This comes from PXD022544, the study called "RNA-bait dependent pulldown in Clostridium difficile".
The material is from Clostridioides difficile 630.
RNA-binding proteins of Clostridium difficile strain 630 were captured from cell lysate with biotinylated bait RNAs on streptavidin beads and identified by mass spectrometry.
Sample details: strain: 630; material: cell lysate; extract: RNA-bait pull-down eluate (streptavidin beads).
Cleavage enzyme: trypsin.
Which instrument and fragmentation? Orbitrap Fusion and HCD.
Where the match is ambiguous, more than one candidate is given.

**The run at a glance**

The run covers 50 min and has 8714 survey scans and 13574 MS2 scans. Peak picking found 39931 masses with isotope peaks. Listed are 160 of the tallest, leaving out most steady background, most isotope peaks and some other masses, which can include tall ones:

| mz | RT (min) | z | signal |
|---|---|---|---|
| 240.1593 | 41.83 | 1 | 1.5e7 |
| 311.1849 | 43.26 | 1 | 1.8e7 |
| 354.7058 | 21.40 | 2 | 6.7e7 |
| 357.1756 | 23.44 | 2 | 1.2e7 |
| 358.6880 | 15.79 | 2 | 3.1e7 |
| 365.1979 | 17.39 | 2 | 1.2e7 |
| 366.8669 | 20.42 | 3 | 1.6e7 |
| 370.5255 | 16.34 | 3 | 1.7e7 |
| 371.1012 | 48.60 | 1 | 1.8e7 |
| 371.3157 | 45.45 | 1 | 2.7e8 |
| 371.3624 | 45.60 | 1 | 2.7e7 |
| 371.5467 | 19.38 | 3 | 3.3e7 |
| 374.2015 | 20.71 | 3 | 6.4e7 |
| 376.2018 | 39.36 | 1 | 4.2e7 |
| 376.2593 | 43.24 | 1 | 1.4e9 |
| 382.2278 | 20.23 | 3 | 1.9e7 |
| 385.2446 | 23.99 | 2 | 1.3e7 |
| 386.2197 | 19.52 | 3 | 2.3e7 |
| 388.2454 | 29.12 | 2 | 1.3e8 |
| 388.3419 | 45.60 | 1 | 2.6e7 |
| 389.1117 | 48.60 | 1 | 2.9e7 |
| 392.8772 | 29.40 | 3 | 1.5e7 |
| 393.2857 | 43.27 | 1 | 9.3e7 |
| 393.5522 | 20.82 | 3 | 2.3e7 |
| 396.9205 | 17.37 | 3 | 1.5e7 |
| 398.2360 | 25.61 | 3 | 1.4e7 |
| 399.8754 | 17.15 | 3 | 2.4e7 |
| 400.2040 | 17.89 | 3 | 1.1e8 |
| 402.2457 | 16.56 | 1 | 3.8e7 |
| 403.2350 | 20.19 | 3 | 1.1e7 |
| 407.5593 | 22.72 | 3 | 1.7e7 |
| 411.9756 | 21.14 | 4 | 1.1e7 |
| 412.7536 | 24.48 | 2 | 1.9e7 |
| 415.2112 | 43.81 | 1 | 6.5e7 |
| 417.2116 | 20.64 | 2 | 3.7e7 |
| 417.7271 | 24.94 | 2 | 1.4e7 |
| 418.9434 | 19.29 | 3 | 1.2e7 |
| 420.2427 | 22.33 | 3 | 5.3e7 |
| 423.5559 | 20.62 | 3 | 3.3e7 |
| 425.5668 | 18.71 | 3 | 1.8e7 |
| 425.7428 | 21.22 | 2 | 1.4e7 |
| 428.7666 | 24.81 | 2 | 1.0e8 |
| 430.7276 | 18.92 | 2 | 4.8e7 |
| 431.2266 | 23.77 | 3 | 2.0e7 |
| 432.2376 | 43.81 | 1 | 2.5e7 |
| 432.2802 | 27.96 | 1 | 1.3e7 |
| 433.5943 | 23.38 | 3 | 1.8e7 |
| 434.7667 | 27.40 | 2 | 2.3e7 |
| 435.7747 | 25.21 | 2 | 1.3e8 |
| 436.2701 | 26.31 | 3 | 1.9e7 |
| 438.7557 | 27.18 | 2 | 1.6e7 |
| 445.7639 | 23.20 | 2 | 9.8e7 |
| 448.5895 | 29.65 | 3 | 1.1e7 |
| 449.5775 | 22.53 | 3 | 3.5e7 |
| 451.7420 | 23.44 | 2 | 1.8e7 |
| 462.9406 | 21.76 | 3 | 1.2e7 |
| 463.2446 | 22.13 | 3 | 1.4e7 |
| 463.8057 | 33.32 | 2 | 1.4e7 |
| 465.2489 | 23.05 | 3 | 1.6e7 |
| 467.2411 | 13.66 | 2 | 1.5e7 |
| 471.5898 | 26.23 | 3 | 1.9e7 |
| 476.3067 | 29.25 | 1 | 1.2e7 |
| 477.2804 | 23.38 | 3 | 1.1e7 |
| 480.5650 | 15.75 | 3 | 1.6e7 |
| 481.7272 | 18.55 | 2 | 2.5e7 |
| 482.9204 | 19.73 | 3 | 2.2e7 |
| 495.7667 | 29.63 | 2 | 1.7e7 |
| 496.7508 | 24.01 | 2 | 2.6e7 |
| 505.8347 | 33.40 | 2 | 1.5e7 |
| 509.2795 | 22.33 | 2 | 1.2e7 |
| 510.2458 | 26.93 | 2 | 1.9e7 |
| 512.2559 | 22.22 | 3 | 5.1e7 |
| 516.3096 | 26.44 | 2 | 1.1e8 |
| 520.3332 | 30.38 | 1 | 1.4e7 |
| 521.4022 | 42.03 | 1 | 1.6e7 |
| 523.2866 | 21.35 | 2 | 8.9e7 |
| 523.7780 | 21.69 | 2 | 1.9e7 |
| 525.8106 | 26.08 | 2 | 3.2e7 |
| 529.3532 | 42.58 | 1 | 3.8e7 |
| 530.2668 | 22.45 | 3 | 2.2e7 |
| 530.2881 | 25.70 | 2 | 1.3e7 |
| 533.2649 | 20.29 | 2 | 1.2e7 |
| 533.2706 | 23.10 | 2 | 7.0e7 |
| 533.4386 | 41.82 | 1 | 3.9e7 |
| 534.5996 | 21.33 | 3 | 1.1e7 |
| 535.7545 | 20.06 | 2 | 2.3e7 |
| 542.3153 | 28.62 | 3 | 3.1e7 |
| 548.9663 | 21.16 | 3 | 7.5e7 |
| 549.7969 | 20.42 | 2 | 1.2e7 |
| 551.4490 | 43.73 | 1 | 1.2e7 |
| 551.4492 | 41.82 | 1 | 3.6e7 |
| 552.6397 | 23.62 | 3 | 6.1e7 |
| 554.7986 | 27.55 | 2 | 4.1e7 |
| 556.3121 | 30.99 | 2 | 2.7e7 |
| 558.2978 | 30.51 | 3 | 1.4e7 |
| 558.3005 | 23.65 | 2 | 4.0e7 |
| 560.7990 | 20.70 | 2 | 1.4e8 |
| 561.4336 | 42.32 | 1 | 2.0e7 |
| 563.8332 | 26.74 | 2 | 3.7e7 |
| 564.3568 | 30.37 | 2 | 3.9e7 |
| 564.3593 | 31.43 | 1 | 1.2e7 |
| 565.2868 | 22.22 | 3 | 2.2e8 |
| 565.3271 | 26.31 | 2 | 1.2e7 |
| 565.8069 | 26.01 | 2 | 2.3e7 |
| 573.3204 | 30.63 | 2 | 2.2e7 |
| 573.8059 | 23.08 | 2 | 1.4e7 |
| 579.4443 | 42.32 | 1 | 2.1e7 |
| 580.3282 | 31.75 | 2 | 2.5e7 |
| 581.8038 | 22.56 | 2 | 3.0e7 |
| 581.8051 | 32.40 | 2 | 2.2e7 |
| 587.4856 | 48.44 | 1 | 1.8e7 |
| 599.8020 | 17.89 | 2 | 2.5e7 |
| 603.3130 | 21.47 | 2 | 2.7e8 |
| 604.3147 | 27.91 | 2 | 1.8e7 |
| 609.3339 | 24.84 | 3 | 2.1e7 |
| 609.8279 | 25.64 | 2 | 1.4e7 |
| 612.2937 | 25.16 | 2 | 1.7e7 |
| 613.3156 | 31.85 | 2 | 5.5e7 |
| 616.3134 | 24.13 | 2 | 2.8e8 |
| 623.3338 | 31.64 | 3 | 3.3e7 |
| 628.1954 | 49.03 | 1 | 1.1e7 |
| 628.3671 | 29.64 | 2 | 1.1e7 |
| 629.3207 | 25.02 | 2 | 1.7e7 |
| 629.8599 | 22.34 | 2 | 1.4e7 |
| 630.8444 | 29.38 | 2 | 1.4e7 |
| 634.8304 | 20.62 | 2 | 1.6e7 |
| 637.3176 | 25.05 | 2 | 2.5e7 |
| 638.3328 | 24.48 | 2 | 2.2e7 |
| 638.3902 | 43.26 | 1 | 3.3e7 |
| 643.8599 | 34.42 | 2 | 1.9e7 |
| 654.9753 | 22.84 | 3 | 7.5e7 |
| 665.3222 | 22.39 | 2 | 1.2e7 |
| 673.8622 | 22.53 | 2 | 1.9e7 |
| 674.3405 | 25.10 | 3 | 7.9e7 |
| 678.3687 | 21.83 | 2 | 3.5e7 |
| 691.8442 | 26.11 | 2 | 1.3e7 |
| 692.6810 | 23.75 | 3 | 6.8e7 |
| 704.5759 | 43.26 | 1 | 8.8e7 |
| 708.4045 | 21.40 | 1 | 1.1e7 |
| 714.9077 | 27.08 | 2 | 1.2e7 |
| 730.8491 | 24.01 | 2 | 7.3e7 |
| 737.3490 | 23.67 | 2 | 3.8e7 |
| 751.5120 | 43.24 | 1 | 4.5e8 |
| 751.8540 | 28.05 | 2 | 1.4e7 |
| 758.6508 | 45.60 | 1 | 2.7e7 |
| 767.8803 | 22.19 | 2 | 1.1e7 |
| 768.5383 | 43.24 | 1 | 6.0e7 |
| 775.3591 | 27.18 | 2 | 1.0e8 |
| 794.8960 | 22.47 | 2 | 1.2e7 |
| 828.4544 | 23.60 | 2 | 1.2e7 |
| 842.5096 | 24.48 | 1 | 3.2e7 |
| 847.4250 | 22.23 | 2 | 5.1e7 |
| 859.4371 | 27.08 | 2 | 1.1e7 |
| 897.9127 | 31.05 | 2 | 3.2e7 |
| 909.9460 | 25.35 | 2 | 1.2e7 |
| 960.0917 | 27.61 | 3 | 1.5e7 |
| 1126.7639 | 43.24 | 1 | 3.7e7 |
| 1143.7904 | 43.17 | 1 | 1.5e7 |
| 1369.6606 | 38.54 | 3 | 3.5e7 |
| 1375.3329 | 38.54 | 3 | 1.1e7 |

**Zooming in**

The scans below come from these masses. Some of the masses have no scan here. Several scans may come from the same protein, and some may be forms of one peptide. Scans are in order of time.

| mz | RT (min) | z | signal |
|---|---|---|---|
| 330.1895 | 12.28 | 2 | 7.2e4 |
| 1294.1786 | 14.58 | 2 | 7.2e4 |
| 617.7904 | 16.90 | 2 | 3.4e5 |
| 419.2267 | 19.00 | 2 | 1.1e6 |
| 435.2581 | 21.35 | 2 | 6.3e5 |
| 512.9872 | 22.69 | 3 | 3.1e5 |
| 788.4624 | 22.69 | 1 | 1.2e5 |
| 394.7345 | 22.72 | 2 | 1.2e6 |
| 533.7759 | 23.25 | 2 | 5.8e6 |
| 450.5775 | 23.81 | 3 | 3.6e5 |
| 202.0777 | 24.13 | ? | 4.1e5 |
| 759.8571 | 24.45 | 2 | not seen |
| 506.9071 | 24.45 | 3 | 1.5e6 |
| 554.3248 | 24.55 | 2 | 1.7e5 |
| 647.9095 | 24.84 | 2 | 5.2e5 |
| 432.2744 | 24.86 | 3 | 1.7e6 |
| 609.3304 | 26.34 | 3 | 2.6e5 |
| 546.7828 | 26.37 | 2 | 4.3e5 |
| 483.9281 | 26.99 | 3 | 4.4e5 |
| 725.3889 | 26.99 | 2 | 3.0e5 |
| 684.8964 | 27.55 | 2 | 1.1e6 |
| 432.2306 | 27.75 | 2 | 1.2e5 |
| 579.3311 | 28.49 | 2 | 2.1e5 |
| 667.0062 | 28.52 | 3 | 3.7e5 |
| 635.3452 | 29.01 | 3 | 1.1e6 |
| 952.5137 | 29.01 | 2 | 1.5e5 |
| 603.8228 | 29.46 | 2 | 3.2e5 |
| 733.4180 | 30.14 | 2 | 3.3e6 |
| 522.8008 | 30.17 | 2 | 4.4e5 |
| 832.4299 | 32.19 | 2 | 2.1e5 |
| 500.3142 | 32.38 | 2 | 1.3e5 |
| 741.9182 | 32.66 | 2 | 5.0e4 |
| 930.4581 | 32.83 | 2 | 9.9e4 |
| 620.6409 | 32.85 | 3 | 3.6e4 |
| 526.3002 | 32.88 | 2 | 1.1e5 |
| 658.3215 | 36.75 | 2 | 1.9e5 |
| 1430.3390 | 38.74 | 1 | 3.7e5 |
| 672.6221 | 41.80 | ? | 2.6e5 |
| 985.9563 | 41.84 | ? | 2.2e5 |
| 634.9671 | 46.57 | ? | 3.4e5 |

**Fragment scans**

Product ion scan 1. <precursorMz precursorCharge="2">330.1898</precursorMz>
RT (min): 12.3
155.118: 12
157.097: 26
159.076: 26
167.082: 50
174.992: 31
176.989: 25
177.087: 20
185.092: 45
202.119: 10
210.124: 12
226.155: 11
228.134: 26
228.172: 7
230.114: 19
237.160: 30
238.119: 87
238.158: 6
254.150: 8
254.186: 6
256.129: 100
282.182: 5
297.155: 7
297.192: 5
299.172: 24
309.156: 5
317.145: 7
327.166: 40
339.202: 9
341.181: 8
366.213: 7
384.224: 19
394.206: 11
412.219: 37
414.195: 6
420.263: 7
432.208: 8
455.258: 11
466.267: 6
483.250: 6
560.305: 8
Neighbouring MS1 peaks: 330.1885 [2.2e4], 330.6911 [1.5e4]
Peaks accounted for: -
Peptide matches: unidentified

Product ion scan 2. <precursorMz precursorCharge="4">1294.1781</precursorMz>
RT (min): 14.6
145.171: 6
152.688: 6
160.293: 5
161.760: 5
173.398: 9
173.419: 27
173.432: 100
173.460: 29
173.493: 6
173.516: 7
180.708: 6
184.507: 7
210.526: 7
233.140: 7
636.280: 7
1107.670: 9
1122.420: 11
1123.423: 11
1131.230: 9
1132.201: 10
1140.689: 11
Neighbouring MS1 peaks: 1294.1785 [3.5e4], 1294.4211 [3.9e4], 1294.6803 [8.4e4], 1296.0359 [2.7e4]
Peaks accounted for: -
Peptide matches: none found

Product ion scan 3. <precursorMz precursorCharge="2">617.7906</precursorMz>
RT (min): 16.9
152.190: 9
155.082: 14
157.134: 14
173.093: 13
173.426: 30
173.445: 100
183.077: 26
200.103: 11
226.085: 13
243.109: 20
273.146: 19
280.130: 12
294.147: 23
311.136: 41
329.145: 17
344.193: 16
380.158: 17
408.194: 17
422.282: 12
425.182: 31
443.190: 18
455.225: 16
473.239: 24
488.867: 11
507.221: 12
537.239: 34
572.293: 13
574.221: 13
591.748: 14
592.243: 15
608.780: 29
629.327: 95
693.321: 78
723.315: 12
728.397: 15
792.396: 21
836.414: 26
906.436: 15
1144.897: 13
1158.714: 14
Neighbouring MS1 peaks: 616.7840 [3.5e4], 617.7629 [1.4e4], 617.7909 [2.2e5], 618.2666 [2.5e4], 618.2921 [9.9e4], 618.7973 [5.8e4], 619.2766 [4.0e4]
Peaks accounted for: 173.093 a2, 183.077 b2-H2O, 294.147 y2, 311.136 b3-H2O, 329.145 b3, 344.193 y3-CH4SO, 408.194 y3, 425.182 b4-H2O, 443.190 b4, 473.239 y4-CH4SO, 537.239 y4, 608.780 precursor-H2O²⁺, 629.327 y6-CH4SO, 693.321 y6, 728.397 y7-CH4SO, 792.396 y7, 906.436 y8
Peptide matches: {"EAQNVGVENM(ox)K": 0.99}
Protein: Xaa-Pro dipeptidase (proP, Q185M2)

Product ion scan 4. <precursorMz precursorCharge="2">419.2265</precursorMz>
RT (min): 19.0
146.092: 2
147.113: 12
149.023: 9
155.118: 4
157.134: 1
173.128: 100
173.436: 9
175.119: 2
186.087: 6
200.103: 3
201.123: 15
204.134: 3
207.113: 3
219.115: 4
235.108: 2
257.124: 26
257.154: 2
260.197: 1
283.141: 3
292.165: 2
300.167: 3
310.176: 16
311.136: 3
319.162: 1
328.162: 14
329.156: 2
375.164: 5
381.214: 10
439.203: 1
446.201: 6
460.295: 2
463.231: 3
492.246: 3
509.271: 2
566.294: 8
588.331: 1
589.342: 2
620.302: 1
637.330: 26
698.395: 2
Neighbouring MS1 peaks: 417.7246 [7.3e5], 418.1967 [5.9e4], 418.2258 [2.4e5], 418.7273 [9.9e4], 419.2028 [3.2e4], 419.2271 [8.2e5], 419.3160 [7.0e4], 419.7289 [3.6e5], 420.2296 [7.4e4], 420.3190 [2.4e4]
Peaks accounted for: 147.113 y1, 173.128 a2, 186.087 int. GQ, 200.103 int. QA, 201.123 b2, 207.113 int. AY-CO, 235.108 int. AY, 257.124 int. AGQ, 292.165 y2-H2O, 310.176 y2, 328.162 int. AGQA, 381.214 y3, 492.246 y4-NH3, 509.271 y4, 566.294 y5, 620.302 y6-NH3, 637.330 y6
Peptide matches: {"SLAGQAYK": 0.99}
Protein: Septum site-determining protein MinD (minD, Q18B12)

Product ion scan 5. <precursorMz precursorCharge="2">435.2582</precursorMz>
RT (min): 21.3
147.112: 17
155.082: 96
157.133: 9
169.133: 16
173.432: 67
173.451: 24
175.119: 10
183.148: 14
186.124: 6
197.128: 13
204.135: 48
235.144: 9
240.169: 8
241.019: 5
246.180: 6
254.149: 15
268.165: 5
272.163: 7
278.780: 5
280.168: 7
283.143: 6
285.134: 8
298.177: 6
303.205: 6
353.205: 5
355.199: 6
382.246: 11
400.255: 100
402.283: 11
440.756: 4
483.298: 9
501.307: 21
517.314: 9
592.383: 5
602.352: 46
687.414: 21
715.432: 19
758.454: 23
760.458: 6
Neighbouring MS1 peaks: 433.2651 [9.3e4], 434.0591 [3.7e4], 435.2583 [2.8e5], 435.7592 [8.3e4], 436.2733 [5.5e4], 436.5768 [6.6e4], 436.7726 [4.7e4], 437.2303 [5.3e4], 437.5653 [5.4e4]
Peaks accounted for: 147.112 y1, 155.082 b2, 169.133 int. PV-CO, 186.124 y2-H2O, 197.128 int. PV, 204.135 y2, 240.169 a3, 254.149 int. PVG, 268.165 b3, 280.168 int. TPV-H2O, 298.177 int. TPV, 303.205 y3, 355.199 int. TPVG, 382.246 y4-H2O, 400.255 y4, 483.298 y5-H2O, 501.307 y5, 602.352 y6, 715.432 y7
Peptide matches: {"GPITTPVGK": 0.99}
Protein: Isocitrate dehydrogenase NAD-dependent (icd, Q18A33)

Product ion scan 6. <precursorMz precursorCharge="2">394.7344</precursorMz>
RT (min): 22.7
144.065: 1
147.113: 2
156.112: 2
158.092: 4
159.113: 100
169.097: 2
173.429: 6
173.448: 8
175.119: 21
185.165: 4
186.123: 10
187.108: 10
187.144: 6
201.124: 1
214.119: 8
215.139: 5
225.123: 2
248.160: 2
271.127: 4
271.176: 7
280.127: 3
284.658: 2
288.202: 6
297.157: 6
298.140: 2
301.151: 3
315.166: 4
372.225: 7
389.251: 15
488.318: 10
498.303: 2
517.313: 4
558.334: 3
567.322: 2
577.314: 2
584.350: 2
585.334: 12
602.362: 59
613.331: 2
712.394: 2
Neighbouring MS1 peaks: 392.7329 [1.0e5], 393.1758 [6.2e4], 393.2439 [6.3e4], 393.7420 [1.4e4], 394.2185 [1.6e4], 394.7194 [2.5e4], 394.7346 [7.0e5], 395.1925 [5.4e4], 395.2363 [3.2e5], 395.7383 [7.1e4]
Peaks accounted for: 158.092 y1-NH3, 159.113 a2, 169.097 b2-H2O, 175.119 y1, 186.123 int. VN-CO, 187.108 b2, 187.144 int. TL-CO, 201.124 int. VT, 214.119 int. VN, 215.139 int. TL, 271.176 y2-NH3, 288.202 y2, 297.157 int. NVT-H2O, 301.151 b3, 315.166 int. NVT, 372.225 y3-NH3, 389.251 y3, 488.318 y4, 584.350 y5-H2O, 585.334 y5-NH3, 602.362 y5
Peptide matches: {"SVNVTLR": 0.99}
Protein: Isocitrate dehydrogenase NAD-dependent (icd, Q18A33)

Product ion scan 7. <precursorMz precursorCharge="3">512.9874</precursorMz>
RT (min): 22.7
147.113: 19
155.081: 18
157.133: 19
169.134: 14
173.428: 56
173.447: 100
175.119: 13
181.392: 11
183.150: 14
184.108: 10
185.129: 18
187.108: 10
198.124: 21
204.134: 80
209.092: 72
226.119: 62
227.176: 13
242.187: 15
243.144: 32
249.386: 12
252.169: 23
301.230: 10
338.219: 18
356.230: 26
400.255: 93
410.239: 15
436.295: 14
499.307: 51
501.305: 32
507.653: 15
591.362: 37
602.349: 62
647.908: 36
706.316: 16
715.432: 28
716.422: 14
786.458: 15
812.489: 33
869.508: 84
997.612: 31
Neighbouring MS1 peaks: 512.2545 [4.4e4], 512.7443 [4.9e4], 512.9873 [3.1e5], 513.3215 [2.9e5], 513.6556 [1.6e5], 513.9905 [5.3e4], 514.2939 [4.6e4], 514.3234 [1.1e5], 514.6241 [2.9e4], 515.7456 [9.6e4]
Relative to scan 5, the neutral mass is about 667.44 Da heavier. Shared peaks include that scan's y1, y2, y4, y5, y6 and y7.
Peaks accounted for: 147.113 y1, 155.081 int. GP, 157.133 int. IA-CO, 185.129 int. IA, 187.108 y2-NH3, 204.134 y2, 226.119 b2-NH3, 242.187 int. KI, 243.144 b2, 338.219 b3-H2O, 356.230 b3, 400.255 y4, 410.239 b4-NH3, 499.307 y10²⁺, 501.305 y5, 591.362 y12²⁺, 602.349 y6, 647.908 y13²⁺, 715.432 y7, 812.489 y8, 869.508 y9, 997.612 y10
Peptide matches: {"NKIAIKGPITTPVGK": 0.99}
Protein: Isocitrate dehydrogenase NAD-dependent (icd, Q18A33)

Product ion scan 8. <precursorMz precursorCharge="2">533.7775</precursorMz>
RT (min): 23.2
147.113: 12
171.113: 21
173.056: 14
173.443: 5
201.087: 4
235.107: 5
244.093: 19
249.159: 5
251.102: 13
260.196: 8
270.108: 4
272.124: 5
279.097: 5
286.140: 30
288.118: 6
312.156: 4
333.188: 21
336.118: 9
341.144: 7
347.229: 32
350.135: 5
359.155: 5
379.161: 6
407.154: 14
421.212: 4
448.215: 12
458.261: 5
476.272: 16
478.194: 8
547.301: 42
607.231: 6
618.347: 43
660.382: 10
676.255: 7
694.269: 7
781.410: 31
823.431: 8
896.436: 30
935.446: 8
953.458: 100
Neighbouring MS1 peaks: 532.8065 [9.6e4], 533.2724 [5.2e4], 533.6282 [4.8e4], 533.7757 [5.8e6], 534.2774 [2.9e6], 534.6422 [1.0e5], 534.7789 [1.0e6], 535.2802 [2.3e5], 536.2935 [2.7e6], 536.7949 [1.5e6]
Peaks accounted for: 147.113 y1, 171.113 b2, 173.056 int. GD, 201.087 int. AE, 235.107 int. YA, 251.102 int. DY-CO, 260.196 y2, 270.108 int. AES-H2O, 272.124 int. AAE, 279.097 int. DY, 286.140 b3, 288.118 int. AES, 336.118 int. GDY, 347.229 y3, 350.135 int. DYA, 359.155 int. AAES, 407.154 int. GDYA, 458.261 y4-H2O, 476.272 y4, 618.347 y6, 781.410 y7, 896.436 y8, 935.446 y9-H2O, 953.458 y9
Peptide matches: {"IGDYAAESIK": 0.90}
Protein: Isocitrate dehydrogenase NAD-dependent (icd, Q18A33)

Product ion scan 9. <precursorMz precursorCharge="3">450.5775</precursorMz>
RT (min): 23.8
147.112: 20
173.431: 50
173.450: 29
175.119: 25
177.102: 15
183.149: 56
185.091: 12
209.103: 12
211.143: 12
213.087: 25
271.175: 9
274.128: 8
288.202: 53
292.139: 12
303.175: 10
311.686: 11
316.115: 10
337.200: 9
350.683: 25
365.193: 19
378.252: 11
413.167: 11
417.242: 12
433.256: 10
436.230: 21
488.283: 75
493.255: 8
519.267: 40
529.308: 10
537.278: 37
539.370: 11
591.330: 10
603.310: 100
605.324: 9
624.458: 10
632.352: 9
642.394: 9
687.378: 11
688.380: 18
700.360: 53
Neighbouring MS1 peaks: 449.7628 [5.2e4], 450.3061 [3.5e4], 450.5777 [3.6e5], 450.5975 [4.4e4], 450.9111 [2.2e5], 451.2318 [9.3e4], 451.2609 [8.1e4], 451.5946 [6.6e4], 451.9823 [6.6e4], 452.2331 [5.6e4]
Peaks accounted for: 175.119 y1, 183.149 int. IP-CO, 185.091 int. PD-CO, 209.103 int. HA, 211.143 int. IP, 213.087 int. PD, 271.175 y2-NH3, 288.202 y2, 316.115 int. DAE, 337.200 a4, 350.683 y6²⁺, 365.193 b4, 413.167 int. PDAE, 417.242 y3, 436.230 b5, 488.283 y4, 519.267 b6-H2O, 537.278 b6, 603.310 y5, 632.352 b7-H2O, 700.360 y6
Peptide matches: {"AGVHATIPDAEIR": 0.99}
Protein: Xaa-Pro dipeptidase (proP, Q185M2)

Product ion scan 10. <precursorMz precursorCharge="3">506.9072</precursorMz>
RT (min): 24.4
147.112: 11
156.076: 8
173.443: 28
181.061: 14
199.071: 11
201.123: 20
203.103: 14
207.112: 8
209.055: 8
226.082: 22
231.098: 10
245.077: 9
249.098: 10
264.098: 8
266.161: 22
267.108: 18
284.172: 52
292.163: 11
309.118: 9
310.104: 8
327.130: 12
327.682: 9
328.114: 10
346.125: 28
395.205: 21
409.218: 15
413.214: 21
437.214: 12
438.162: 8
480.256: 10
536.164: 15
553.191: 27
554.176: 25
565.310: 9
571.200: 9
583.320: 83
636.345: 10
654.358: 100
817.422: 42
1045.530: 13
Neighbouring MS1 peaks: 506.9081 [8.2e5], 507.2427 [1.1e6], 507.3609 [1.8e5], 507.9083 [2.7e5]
Peaks accounted for: 147.112 y1, 203.103 int. TE-CO, 207.112 y3²⁺, 226.082 b2-H2O, 231.098 int. TE, 245.077 int. ED, 249.098 int. EH-H2O, 266.161 y2-H2O, 267.108 int. EH, 284.172 y2, 292.163 y5²⁺, 327.130 b3-H2O, 327.682 y6²⁺, 328.114 b3-NH3, 346.125 int. TED, 395.205 y3-H2O, 409.218 y7²⁺, 413.214 y3, 437.214 int. GIEH, 565.310 y5-H2O, 571.200 b5-H2O, 583.320 y5, 636.345 y6-H2O, 654.358 y6, 817.422 y7, 1045.530 y9
Peptide matches: {"ENTEDLYAGIEHK": 0.99}
Protein: Isocitrate dehydrogenase NAD-dependent (icd, Q18A33)

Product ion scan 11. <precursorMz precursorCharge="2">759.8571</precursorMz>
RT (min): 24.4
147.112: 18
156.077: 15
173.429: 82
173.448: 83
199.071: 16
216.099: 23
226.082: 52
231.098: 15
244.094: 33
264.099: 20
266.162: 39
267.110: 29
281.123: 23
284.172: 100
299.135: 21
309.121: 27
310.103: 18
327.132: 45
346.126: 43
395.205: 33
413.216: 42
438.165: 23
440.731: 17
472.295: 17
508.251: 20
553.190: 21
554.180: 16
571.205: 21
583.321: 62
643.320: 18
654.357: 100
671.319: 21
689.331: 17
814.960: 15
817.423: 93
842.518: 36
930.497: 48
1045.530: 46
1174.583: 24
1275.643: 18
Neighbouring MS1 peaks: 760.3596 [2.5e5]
The same neutral mass as scan 10, in a different charge state and at about the same time. Shared peaks include that scan's y1, y2, y3, y5, y6, y7 and y9.
Peaks accounted for: 147.112 y1, 216.099 a2, 226.082 b2-H2O, 231.098 int. TE, 244.094 b2, 266.162 y2-H2O, 267.110 int. EH, 284.172 y2, 327.132 b3-H2O, 346.126 int. TED, 395.205 y3-H2O, 413.216 y3, 571.205 b5-H2O, 583.321 y5, 654.357 y6, 817.423 y7, 930.497 y8, 1045.530 y9, 1174.583 y10, 1275.643 y11
Peptide matches: {"ENTEDLYAGIEHK": 0.99}
Protein: Isocitrate dehydrogenase NAD-dependent (icd, Q18A33)

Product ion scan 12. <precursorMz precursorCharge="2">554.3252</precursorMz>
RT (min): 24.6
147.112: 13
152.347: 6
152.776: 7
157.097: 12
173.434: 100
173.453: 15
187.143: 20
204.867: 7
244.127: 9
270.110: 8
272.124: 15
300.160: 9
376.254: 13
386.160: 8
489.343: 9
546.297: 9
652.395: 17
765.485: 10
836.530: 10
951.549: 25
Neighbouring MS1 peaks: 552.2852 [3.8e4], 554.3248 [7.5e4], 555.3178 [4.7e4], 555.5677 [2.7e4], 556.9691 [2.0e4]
Peaks accounted for: 147.112 y1, 157.097 b2, 244.127 a3, 272.124 b3, 376.254 y3, 489.343 y4, 652.395 y5, 765.485 y6, 836.530 y7, 951.549 y8
Peptide matches: {"GVDALYLTKK": 0.99}
Protein: Xaa-Pro dipeptidase (proP, Q185M2)

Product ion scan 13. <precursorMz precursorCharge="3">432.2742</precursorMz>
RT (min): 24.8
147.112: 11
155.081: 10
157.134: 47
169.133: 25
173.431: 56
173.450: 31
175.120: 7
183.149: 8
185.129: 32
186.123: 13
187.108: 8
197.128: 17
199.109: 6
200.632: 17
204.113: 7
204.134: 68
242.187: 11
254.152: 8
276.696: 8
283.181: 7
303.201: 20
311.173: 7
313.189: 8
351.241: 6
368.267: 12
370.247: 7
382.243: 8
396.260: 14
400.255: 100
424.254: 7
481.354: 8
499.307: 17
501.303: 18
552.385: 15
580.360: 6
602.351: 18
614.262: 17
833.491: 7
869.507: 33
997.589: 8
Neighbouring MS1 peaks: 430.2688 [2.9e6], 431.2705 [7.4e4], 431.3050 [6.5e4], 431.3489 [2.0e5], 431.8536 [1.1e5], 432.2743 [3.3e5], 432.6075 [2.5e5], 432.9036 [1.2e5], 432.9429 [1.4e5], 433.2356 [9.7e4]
Compared with scan 7, this peptide measures about 242.14 Da lighter. Shared peaks include that scan's y1, y2, y4, y5, y6, y9 and y10²⁺.
Peaks accounted for: 147.112 y1, 155.081 int. GP, 157.134 a2, 169.133 int. PV-CO, 185.129 b2, 186.123 y2-H2O, 187.108 y2-NH3, 197.128 int. PV, 199.109 int. TP, 200.632 y4²⁺, 204.134 y2, 242.187 int. IK, 254.152 int. PVG, 303.201 y3, 370.247 int. AIKG, 382.243 y4-H2O, 396.260 int. IKGP, 400.255 y4, 499.307 y10²⁺, 501.303 y5, 602.351 y6, 869.507 y9
Peptide matches: {"IAIKGPITTPVGK": 0.99}
Protein: Isocitrate dehydrogenase NAD-dependent (icd, Q18A33)

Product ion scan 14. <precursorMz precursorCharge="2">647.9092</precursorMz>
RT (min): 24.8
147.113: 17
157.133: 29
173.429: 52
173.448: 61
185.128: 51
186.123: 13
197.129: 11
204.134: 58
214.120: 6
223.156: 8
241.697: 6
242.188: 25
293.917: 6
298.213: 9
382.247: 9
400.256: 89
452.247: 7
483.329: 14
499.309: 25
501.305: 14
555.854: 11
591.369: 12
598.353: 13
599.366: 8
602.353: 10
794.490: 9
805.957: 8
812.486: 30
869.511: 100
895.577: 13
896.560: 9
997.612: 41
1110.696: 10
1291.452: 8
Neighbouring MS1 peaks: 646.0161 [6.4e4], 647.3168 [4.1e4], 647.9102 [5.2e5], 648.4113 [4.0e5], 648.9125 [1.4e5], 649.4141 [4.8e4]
The same neutral mass as scan 13, in a different charge state and at about the same time. The peaks in common include that scan's b2, y1, y2, y4, y5, y6, y9 and y10²⁺.
Peaks accounted for: 147.113 y1, 157.133 a2, 185.128 b2, 186.123 y2-H2O, 197.129 int. PV, 204.134 y2, 242.188 int. IK, 298.213 b3, 382.247 y4-H2O, 400.256 y4, 483.329 b5, 499.309 y10²⁺, 501.305 y5, 555.854 y11²⁺, 591.369 y12²⁺, 602.353 y6, 794.490 y8-H2O, 812.486 y8, 869.511 y9, 895.577 b9, 997.612 y10, 1110.696 y11
Peptide matches: {"IAIKGPITTPVGK": 0.99}
Protein: Isocitrate dehydrogenase NAD-dependent (icd, Q18A33)

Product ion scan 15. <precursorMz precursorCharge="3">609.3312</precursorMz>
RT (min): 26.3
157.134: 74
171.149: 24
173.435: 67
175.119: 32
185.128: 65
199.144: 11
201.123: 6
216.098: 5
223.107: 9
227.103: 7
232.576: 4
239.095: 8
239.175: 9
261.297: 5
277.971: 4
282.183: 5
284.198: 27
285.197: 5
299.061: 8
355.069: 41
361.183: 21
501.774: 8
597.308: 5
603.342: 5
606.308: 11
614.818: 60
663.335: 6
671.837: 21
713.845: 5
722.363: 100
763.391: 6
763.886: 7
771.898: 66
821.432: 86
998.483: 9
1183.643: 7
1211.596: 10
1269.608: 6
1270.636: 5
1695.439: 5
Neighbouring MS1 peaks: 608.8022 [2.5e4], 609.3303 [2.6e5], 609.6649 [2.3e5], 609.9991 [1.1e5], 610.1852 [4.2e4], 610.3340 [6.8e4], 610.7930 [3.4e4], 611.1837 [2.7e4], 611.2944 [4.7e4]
Peaks accounted for: 157.134 a2, 171.149 int. VV-CO, 175.119 y1, 185.128 b2, 199.144 int. VV, 201.123 int. VT, 216.098 int. TN, 227.103 int. PE, 284.198 b3, 361.183 y3, 501.774 y9²⁺, 606.308 y11-NH3²⁺, 614.818 y11²⁺, 671.837 y12²⁺, 713.845 y13-NH3²⁺, 722.363 y13²⁺, 763.391 y14-NH3²⁺, 763.886 y14-NH3²⁺ iso1, 771.898 y14²⁺, 821.432 y15²⁺, 1211.596 y11-NH3
Peptide matches: {"AIVVTNPEISAVRDADR": 0.99}
Protein: Septum site-determining protein MinD (minD, Q18B12)

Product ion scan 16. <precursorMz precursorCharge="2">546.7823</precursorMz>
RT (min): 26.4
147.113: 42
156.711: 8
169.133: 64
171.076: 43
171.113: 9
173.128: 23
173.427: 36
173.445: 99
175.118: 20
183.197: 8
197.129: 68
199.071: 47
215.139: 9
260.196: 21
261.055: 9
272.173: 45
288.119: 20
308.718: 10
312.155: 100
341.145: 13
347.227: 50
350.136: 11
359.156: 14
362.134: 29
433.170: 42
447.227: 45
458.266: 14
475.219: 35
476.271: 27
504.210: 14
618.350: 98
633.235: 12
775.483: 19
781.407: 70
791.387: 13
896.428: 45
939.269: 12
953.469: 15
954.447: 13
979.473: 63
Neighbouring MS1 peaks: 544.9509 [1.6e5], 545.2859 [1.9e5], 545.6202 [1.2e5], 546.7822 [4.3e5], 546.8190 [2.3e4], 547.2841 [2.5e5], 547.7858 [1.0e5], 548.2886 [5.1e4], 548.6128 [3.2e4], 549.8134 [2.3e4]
Compared with scan 8, this peptide measures about 26.01 Da heavier. Recurring here: that scan's y1, y2, y3, y4, y6, y7, y8 and y9. Moved by the same mass: that scan's b2 to 197.129, b3 to 312.155.
Peaks accounted for: 147.113 y1, 169.133 a2, 197.129 b2, 260.196 y2, 288.119 int. AES, 312.155 b3, 347.227 y3, 350.136 int. DYA, 359.156 int. AAES, 447.227 a4, 458.266 y4-H2O, 475.219 b4, 476.271 y4, 618.350 y6, 781.407 y7, 896.428 y8, 953.469 y9
Peptide matches: {"(+26)-IGDYAAESIK": 0.75}
Protein: Isocitrate dehydrogenase NAD-dependent (icd, Q18A33), if the peptide is right

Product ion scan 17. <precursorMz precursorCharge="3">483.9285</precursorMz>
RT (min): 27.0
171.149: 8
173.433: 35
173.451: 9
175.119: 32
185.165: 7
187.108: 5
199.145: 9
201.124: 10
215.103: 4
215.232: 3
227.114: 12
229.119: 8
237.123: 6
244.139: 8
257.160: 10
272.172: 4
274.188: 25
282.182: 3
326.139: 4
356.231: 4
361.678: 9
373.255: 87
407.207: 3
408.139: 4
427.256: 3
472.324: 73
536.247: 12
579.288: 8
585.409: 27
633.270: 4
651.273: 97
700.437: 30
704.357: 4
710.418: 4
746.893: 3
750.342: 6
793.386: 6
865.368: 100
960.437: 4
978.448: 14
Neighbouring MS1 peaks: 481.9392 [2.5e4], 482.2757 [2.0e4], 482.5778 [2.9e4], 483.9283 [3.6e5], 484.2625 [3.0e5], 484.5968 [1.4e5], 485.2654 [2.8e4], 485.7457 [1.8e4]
Peaks accounted for: 171.149 int. VV-CO, 175.119 y1, 187.108 int. DV-CO, 199.145 int. VV, 201.124 int. DL-CO, 215.103 int. DV, 227.114 b2-NH3, 229.119 int. DL, 244.139 b2, 257.160 y2-NH3, 274.188 y2, 326.139 b5²⁺, 356.231 y3-NH3, 373.255 y3, 407.207 b3, 408.139 int. YED, 427.256 int. VDLV, 472.324 y4, 536.247 b4, 585.409 y5, 651.273 b5, 700.437 y6, 750.342 b6, 865.368 b7, 960.437 b8-H2O, 978.448 b8
Peptide matches: {"SRYEDVDLVVVR": 0.99}
Protein: Isocitrate dehydrogenase NAD-dependent (icd, Q18A33)

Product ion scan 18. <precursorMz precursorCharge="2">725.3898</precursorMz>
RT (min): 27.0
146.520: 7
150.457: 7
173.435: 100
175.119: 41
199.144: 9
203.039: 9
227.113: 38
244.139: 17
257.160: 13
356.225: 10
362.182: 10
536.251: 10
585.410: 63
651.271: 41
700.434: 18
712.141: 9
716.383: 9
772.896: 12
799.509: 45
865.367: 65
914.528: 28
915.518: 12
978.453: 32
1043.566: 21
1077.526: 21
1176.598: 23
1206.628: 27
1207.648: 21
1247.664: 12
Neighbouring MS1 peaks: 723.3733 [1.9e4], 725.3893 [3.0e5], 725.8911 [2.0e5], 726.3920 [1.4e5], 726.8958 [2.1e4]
The same neutral mass as scan 17, at another charge and at about the same time. The peaks in common include scan 17's b2, b4, b5, b7, b8, y1, y5 and y6.
Peaks accounted for: 175.119 y1, 199.144 int. VV, 227.113 b2-NH3, 244.139 b2, 257.160 y2-NH3, 356.225 y3-NH3, 536.251 b4, 585.410 y5, 651.271 b5, 700.434 y6, 716.383 precursor-H2O²⁺, 799.509 y7, 865.367 b7, 914.528 y8, 978.453 b8, 1043.566 y9, 1077.526 b9, 1176.598 b10, 1206.628 y10
Peptide matches: {"SRYEDVDLVVVR": 0.99}
Protein: Isocitrate dehydrogenase NAD-dependent (icd, Q18A33)

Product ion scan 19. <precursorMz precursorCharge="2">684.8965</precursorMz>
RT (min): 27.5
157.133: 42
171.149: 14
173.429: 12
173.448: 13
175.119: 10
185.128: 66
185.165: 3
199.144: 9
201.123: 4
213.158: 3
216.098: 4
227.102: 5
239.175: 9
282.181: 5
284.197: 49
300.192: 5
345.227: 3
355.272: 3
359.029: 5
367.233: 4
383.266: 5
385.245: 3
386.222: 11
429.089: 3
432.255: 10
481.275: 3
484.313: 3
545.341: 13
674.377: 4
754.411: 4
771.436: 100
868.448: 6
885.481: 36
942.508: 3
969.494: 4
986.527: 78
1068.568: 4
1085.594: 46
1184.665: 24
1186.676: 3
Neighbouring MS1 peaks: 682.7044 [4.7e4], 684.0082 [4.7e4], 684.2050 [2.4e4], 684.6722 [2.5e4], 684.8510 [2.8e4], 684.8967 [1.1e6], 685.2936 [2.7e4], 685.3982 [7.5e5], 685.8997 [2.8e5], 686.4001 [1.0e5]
Relative to scan 15, the neutral mass is about 457.19 Da lighter. Recurring here: that scan's b2, b3 and y1. Shifted by that mass, divided by the ion's charge: that scan's y11²⁺ to 386.222 (y7²⁺ here).
Peaks accounted for: 157.133 a2, 171.149 int. VV-CO, 175.119 y1, 185.128 b2, 185.165 int. IV-CO, 199.144 int. VV, 201.123 int. VT, 213.158 int. IV, 216.098 int. TN, 227.102 int. PE, 282.181 int. VVT-H2O, 284.197 b3, 300.192 int. VVT, 345.227 y3, 355.272 a4, 383.266 b4, 386.222 y7²⁺, 432.255 y4, 484.313 b5, 545.341 y5, 674.377 y6, 754.411 y7-NH3, 771.436 y7, 868.448 y8-NH3, 885.481 y8, 969.494 y9-NH3, 986.527 y9, 1068.568 y10-NH3, 1085.594 y10, 1184.665 y11
Peptide matches: {"AIVVTNPEISAVR": 0.99}
Protein: Septum site-determining protein MinD (minD, Q18B12)

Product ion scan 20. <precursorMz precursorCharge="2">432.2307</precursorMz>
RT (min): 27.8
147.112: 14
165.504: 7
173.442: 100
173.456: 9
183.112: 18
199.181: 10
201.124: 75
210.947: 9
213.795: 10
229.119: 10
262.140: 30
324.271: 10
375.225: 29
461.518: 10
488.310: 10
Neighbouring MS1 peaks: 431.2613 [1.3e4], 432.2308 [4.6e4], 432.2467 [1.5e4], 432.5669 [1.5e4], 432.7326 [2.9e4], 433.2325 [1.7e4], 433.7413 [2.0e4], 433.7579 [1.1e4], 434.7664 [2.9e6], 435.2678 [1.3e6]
Peaks accounted for: 147.112 y1, 201.124 a2, 229.119 b2, 262.140 y2, 375.225 y3, 488.310 y4
Peptide matches: {"DLM(ox)ILDK": 0.95}
Protein: Xaa-Pro dipeptidase (proP, Q185M2)

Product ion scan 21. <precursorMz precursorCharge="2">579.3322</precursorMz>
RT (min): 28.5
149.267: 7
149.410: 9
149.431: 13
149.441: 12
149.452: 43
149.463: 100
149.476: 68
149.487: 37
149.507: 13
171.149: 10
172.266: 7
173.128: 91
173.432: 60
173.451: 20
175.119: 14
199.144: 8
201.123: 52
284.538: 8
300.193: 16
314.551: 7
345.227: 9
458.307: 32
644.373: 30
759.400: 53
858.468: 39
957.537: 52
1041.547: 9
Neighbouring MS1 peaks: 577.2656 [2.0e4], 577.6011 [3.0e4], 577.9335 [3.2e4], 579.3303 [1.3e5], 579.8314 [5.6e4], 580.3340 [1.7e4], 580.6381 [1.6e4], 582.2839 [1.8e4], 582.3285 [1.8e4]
Peaks accounted for: 171.149 int. VV-CO, 173.128 a2, 175.119 y1, 199.144 int. VV, 201.123 b2, 300.193 b3, 345.227 y3, 458.307 y4, 644.373 y6, 759.400 y7, 858.468 y8, 957.537 y9
Peptide matches: {"TVVVDADIGLR": 0.99}
Protein: Septum site-determining protein MinD (minD, Q18B12)

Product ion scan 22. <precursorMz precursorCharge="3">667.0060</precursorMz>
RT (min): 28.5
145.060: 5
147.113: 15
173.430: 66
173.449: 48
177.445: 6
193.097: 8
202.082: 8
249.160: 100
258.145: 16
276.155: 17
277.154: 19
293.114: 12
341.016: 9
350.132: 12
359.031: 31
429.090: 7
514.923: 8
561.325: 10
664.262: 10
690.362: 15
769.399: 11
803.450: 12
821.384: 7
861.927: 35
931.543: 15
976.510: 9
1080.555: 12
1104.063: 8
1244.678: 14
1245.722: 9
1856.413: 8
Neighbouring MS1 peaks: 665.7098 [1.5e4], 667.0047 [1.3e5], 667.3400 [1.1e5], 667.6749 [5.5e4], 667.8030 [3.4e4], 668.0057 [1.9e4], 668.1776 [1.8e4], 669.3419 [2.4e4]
Peaks accounted for: 147.113 y1, 249.160 a2, 258.145 y2-H2O, 276.155 y2, 277.154 b2, 293.114 int. EY, 350.132 int. GEY, 561.325 y5, 690.362 y6, 803.450 y7, 861.927 y15²⁺, 931.543 y8, 1244.678 y11
Peptide matches: {"YLGEYENAQKIETALEK": 0.99}
Protein: Isocitrate dehydrogenase NAD-dependent (icd, Q18A33)

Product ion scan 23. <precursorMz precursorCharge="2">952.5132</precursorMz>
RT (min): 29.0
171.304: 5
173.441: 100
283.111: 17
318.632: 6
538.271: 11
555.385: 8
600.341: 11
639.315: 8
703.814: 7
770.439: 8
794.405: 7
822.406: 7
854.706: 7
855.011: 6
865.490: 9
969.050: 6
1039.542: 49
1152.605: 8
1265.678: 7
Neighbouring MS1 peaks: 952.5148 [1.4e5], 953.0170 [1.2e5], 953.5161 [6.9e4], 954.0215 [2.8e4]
Peaks accounted for: 283.111 a2, 538.271 b4, 600.341 y6, 639.315 b5, 770.439 y8, 794.405 b15²⁺, 865.490 b7, 1039.542 y11, 1152.605 y12
Peptide matches: {"M(ox)YKVTLIPGDGIGPEVAK": 0.90}
Protein: Isocitrate dehydrogenase NAD-dependent (icd, Q18A33)

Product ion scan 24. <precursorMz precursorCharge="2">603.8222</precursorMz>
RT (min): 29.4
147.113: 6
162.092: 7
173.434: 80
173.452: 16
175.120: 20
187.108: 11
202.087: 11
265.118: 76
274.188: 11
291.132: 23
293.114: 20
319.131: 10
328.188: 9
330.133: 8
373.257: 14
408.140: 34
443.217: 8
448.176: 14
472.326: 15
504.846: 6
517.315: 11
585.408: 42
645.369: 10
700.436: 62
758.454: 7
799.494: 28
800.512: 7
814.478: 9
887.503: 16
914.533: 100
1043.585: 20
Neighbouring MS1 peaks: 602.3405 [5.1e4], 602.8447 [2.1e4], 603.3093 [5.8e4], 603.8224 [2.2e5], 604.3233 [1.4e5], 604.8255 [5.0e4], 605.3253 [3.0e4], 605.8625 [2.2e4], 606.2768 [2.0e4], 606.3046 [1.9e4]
Against scan 17, this peptide measures about 243.13 Da lighter. The peaks in common include that scan's y1, y2, y3, y4, y5 and y6. Shifted by that mass: that scan's b4 to 293.114 (b2 here), b5 to 408.140 (b3 here).
Peaks accounted for: 175.120 y1, 265.118 a2, 274.188 y2, 293.114 b2, 328.188 int. VDL, 330.133 int. DVD, 373.257 y3, 408.140 b3, 443.217 int. DVDL, 472.326 y4, 585.408 y5, 700.436 y6, 914.533 y8, 1043.585 y9
Peptide matches: {"YEDVDLVVVR": 0.99}
Protein: Isocitrate dehydrogenase NAD-dependent (icd, Q18A33)

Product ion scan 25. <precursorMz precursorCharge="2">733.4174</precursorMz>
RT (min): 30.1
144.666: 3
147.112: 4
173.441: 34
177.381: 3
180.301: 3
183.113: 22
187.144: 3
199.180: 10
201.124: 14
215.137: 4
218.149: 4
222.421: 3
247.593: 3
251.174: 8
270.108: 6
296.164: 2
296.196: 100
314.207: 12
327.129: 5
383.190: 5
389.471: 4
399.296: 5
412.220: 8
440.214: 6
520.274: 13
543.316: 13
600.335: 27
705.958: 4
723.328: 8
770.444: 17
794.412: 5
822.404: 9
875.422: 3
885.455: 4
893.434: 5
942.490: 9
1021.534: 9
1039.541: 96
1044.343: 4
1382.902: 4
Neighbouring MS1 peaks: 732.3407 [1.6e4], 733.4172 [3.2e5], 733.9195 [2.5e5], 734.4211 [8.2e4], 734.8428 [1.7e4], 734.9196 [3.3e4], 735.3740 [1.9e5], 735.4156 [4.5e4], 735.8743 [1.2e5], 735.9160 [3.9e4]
Relative to scan 23, the neutral mass is about 438.19 Da lighter. Shared peaks include scan 23's y6, y8 and y11. Shifted by that mass: that scan's b5 to 201.124 (b2 here).
Peaks accounted for: 147.112 y1, 183.113 b2-H2O, 187.144 int. TL-CO, 201.124 b2, 215.137 int. TL, 218.149 y2, 270.108 int. PGD, 296.196 b3-H2O, 314.207 b3, 327.129 int. PGDG, 383.190 int. IPGD, 440.214 int. PGDGI, 520.274 y11²⁺, 543.316 y5, 600.335 y6, 770.444 y8, 885.455 y9, 942.490 y10, 1021.534 y11-H2O, 1039.541 y11
Peptide matches: {"VTLIPGDGIGPEVAK": 0.99}
Protein: Isocitrate dehydrogenase NAD-dependent (icd, Q18A33)

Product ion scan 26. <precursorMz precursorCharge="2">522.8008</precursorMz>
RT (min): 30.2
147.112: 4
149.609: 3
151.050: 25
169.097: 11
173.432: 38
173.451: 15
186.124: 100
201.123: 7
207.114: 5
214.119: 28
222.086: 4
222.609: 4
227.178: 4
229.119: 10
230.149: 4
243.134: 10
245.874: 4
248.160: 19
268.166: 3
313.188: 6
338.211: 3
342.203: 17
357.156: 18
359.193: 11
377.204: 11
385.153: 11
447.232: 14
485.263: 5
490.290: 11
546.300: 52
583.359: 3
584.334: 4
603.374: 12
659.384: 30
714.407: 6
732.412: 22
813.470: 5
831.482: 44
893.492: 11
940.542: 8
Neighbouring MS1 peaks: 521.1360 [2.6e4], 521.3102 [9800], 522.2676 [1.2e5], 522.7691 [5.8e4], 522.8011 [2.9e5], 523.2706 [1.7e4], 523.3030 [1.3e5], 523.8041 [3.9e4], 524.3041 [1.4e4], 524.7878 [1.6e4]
Peaks accounted for: 147.112 y1, 186.124 a2, 201.123 int. VE-CO, 214.119 b2, 227.178 int. LL, 229.119 int. VE, 230.149 y2-H2O, 243.134 int. EL, 248.160 y2, 313.188 b3, 342.203 int. VEL, 359.193 y3-H2O, 377.204 y3, 485.263 int. ELLE, 490.290 y4, 603.374 y5, 714.407 y6-H2O, 732.412 y6, 813.470 y7-H2O, 831.482 y7
Peptide matches: {"NVVELLETK": 0.99}
Protein: Xaa-Pro dipeptidase (proP, Q185M2)

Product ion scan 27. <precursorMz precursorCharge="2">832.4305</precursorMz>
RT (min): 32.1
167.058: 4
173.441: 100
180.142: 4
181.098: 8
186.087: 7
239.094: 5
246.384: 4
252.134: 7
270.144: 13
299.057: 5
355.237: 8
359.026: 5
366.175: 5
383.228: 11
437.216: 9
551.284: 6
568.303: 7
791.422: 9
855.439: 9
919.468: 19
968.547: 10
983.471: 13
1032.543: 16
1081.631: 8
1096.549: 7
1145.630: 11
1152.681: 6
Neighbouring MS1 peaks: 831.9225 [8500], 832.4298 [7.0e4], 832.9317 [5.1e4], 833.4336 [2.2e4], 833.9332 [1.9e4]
Peaks accounted for: 186.087 b2, 366.175 b4-H2O, 437.216 b5-H2O, 551.284 b6-NH3, 568.303 b6, 919.468 y8-CH4SO, 983.471 y8, 1096.549 y9, 1145.630 y10-CH4SO
Peptide matches: {"ANPTALIQSSVM(ox)M(ox)LR": 0.60}
Protein: Isocitrate dehydrogenase NAD-dependent (icd, Q18A33), if the peptide is right

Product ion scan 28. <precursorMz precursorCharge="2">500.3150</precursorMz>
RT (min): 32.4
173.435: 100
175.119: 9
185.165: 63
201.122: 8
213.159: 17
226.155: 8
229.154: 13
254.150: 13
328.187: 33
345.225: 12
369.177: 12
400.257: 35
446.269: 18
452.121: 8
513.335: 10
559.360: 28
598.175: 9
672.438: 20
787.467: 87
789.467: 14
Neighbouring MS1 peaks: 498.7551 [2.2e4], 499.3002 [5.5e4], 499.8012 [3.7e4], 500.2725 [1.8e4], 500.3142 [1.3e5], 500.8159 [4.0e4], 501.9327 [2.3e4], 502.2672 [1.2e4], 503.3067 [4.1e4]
Peaks accounted for: 175.119 y1, 185.165 a2, 213.159 b2, 328.187 b3, 345.225 y3, 446.269 y4, 559.360 y5, 672.438 y6, 787.467 y7
Peptide matches: {"LVDIITLGR": 0.99}
Protein: Methyltransferase (CD630_35470, Q181E5)

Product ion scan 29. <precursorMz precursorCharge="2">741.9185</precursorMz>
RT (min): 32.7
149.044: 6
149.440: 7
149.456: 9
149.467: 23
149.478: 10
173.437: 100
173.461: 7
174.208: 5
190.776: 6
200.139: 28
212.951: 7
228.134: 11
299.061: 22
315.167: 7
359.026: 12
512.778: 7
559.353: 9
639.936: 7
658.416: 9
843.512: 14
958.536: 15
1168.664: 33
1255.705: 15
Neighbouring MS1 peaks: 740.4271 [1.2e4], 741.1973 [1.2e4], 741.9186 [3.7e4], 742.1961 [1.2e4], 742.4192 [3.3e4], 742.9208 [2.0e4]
Peaks accounted for: 200.139 a2, 228.134 b2, 315.167 b3, 559.353 y5, 658.416 y6, 843.512 y8, 958.536 y9, 1168.664 y11, 1255.705 y12
Peptide matches: {"NISPIDNAVLTIGR": 0.90}
Protein: Peptidase, M20D family (CD630_32210, Q17ZW3)

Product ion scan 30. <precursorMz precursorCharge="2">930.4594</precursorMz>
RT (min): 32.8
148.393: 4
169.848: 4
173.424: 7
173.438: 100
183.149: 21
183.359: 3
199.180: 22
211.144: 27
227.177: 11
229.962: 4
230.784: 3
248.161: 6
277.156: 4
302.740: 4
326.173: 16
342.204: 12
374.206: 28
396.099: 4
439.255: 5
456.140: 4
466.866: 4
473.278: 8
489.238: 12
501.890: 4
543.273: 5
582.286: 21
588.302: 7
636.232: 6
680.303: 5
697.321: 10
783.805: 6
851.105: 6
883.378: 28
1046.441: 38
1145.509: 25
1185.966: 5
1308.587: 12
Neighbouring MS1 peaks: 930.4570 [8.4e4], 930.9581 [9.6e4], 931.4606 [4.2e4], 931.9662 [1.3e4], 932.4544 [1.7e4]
Peaks accounted for: 199.180 a2, 227.177 b2, 248.161 y2, 326.173 int. LDP, 342.204 b3, 374.206 int. PLY, 439.255 b4, 473.278 int. PLYV, 489.238 int. DPLY, 582.286 y5, 697.321 y6, 883.378 y8, 1046.441 y9, 1145.509 y10, 1308.587 y11
Peptide matches: {"ILDPLYVYGEDGNYTK": 0.99}
Protein: Methyltransferase (CD630_35470, Q181E5)

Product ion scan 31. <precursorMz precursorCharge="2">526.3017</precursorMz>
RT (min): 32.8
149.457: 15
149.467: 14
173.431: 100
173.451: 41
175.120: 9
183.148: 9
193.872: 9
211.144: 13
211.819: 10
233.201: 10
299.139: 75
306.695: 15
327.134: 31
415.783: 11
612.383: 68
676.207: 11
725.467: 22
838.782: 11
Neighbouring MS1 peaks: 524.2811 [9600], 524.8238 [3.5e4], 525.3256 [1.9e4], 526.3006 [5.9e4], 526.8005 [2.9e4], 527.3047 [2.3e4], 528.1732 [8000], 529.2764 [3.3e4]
Peaks accounted for: 175.120 y1, 183.148 int. LP-CO, 211.144 int. LP, 299.139 a2, 306.695 y5²⁺, 327.134 b2, 612.383 y5, 725.467 y6
Peptide matches: {"YYLPILNR": 0.90}
Protein: D-aminoacyl-tRNA deacylase (CD630_03530, Q18D87)

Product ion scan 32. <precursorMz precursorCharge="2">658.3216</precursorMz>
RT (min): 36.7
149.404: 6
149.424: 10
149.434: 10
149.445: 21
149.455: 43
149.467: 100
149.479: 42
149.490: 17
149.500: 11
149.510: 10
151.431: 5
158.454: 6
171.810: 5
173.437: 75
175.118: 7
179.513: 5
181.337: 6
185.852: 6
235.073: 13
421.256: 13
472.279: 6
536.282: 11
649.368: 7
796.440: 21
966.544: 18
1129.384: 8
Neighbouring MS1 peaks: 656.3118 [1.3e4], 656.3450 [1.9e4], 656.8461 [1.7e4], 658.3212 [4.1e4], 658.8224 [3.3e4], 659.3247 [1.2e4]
Peaks accounted for: 175.118 y1, 235.073 b2, 421.256 y3, 536.282 y4, 649.368 y5, 796.440 y6, 966.544 y8
Peptide matches: {"M(ox)SDGLFLDVFR": 0.99}
Protein: Isocitrate dehydrogenase NAD-dependent (icd, Q18A33)

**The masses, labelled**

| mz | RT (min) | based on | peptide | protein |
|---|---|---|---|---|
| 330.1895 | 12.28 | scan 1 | unlabelled | - |
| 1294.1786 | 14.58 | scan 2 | unlabelled | - |
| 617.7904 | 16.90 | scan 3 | EAQNVGVENM(ox)K | proP |
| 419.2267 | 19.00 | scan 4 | SLAGQAYK | minD |
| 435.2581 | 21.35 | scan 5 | GPITTPVGK | icd |
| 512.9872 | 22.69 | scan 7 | NKIAIKGPITTPVGK | icd |
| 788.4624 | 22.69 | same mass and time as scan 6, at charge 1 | SVNVTLR | icd |
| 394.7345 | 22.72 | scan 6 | SVNVTLR | icd |
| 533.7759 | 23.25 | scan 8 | IGDYAAESIK | icd |
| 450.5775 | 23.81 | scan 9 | AGVHATIPDAEIR | proP |
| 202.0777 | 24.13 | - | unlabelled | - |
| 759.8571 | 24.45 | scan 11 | ENTEDLYAGIEHK | icd |
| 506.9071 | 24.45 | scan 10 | ENTEDLYAGIEHK | icd |
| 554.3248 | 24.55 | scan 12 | GVDALYLTKK | proP |
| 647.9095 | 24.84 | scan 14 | IAIKGPITTPVGK | icd |
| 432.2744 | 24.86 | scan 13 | IAIKGPITTPVGK | icd |
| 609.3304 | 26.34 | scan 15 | AIVVTNPEISAVRDADR | minD |
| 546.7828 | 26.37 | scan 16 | (+26)-IGDYAAESIK (uncertain) | icd, if the peptide is right |
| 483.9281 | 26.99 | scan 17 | SRYEDVDLVVVR | icd |
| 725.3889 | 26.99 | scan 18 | SRYEDVDLVVVR | icd |
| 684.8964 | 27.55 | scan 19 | AIVVTNPEISAVR | minD |
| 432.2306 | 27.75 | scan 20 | DLM(ox)ILDK | proP |
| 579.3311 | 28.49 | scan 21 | TVVVDADIGLR | minD |
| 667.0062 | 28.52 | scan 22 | YLGEYENAQKIETALEK | icd |
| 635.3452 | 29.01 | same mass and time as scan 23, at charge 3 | M(ox)YKVTLIPGDGIGPEVAK | icd |
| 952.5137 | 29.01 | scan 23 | M(ox)YKVTLIPGDGIGPEVAK | icd |
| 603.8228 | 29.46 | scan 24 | YEDVDLVVVR | icd |
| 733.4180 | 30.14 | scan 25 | VTLIPGDGIGPEVAK | icd |
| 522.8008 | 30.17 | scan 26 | NVVELLETK | proP |
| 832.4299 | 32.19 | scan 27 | ANPTALIQSSVM(ox)M(ox)LR (uncertain) | icd, if the peptide is right |
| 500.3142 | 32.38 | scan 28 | LVDIITLGR | Methyltransferase (Q181E5) |
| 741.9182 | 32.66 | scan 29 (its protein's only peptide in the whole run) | NISPIDNAVLTIGR | Peptidase, M20D family (Q17ZW3) (rests on one peptide) |
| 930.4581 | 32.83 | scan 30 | ILDPLYVYGEDGNYTK | Methyltransferase (Q181E5) |
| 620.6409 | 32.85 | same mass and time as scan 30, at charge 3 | ILDPLYVYGEDGNYTK | Methyltransferase (Q181E5) |
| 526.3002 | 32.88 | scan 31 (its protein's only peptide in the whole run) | YYLPILNR | D-aminoacyl-tRNA deacylase (Q18D87) (rests on one peptide) |
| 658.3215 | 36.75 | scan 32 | M(ox)SDGLFLDVFR | icd |
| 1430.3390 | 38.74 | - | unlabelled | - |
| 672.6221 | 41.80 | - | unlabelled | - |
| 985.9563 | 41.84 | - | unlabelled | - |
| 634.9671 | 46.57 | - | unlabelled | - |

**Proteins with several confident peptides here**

- Scans 3, 9, 12, 20 and 26: 5 peptides of Xaa-Pro dipeptidase (proP, Q185M2). These scans cover residues 6-24, 252-275 and 353-359 of its 359 residues.
- Scans 4, 15, 19 and 21: 4 peptides of Septum site-determining protein MinD (minD, Q18B12). These scans cover residues 34-44, 138-154 and 224-231 of its 265 residues.
- Scans 5, 6, 7, 8, 10, 11, 13, 14, 17, 18, 22, 23, 24, 25 and 32: 12 peptides of Isocitrate dehydrogenase NAD-dependent (icd, Q18A33). These scans cover residues 1-18, 61-75, 79-85, 105-139, 176-186 and 285-301 of its 331 residues. Scans 16 and 27 may belong here too.
- Scans 28 and 30: 2 peptides of Methyltransferase (CD630_35470, Q181E5). These scans cover residues 174-182 and 219-234 of its 248 residues.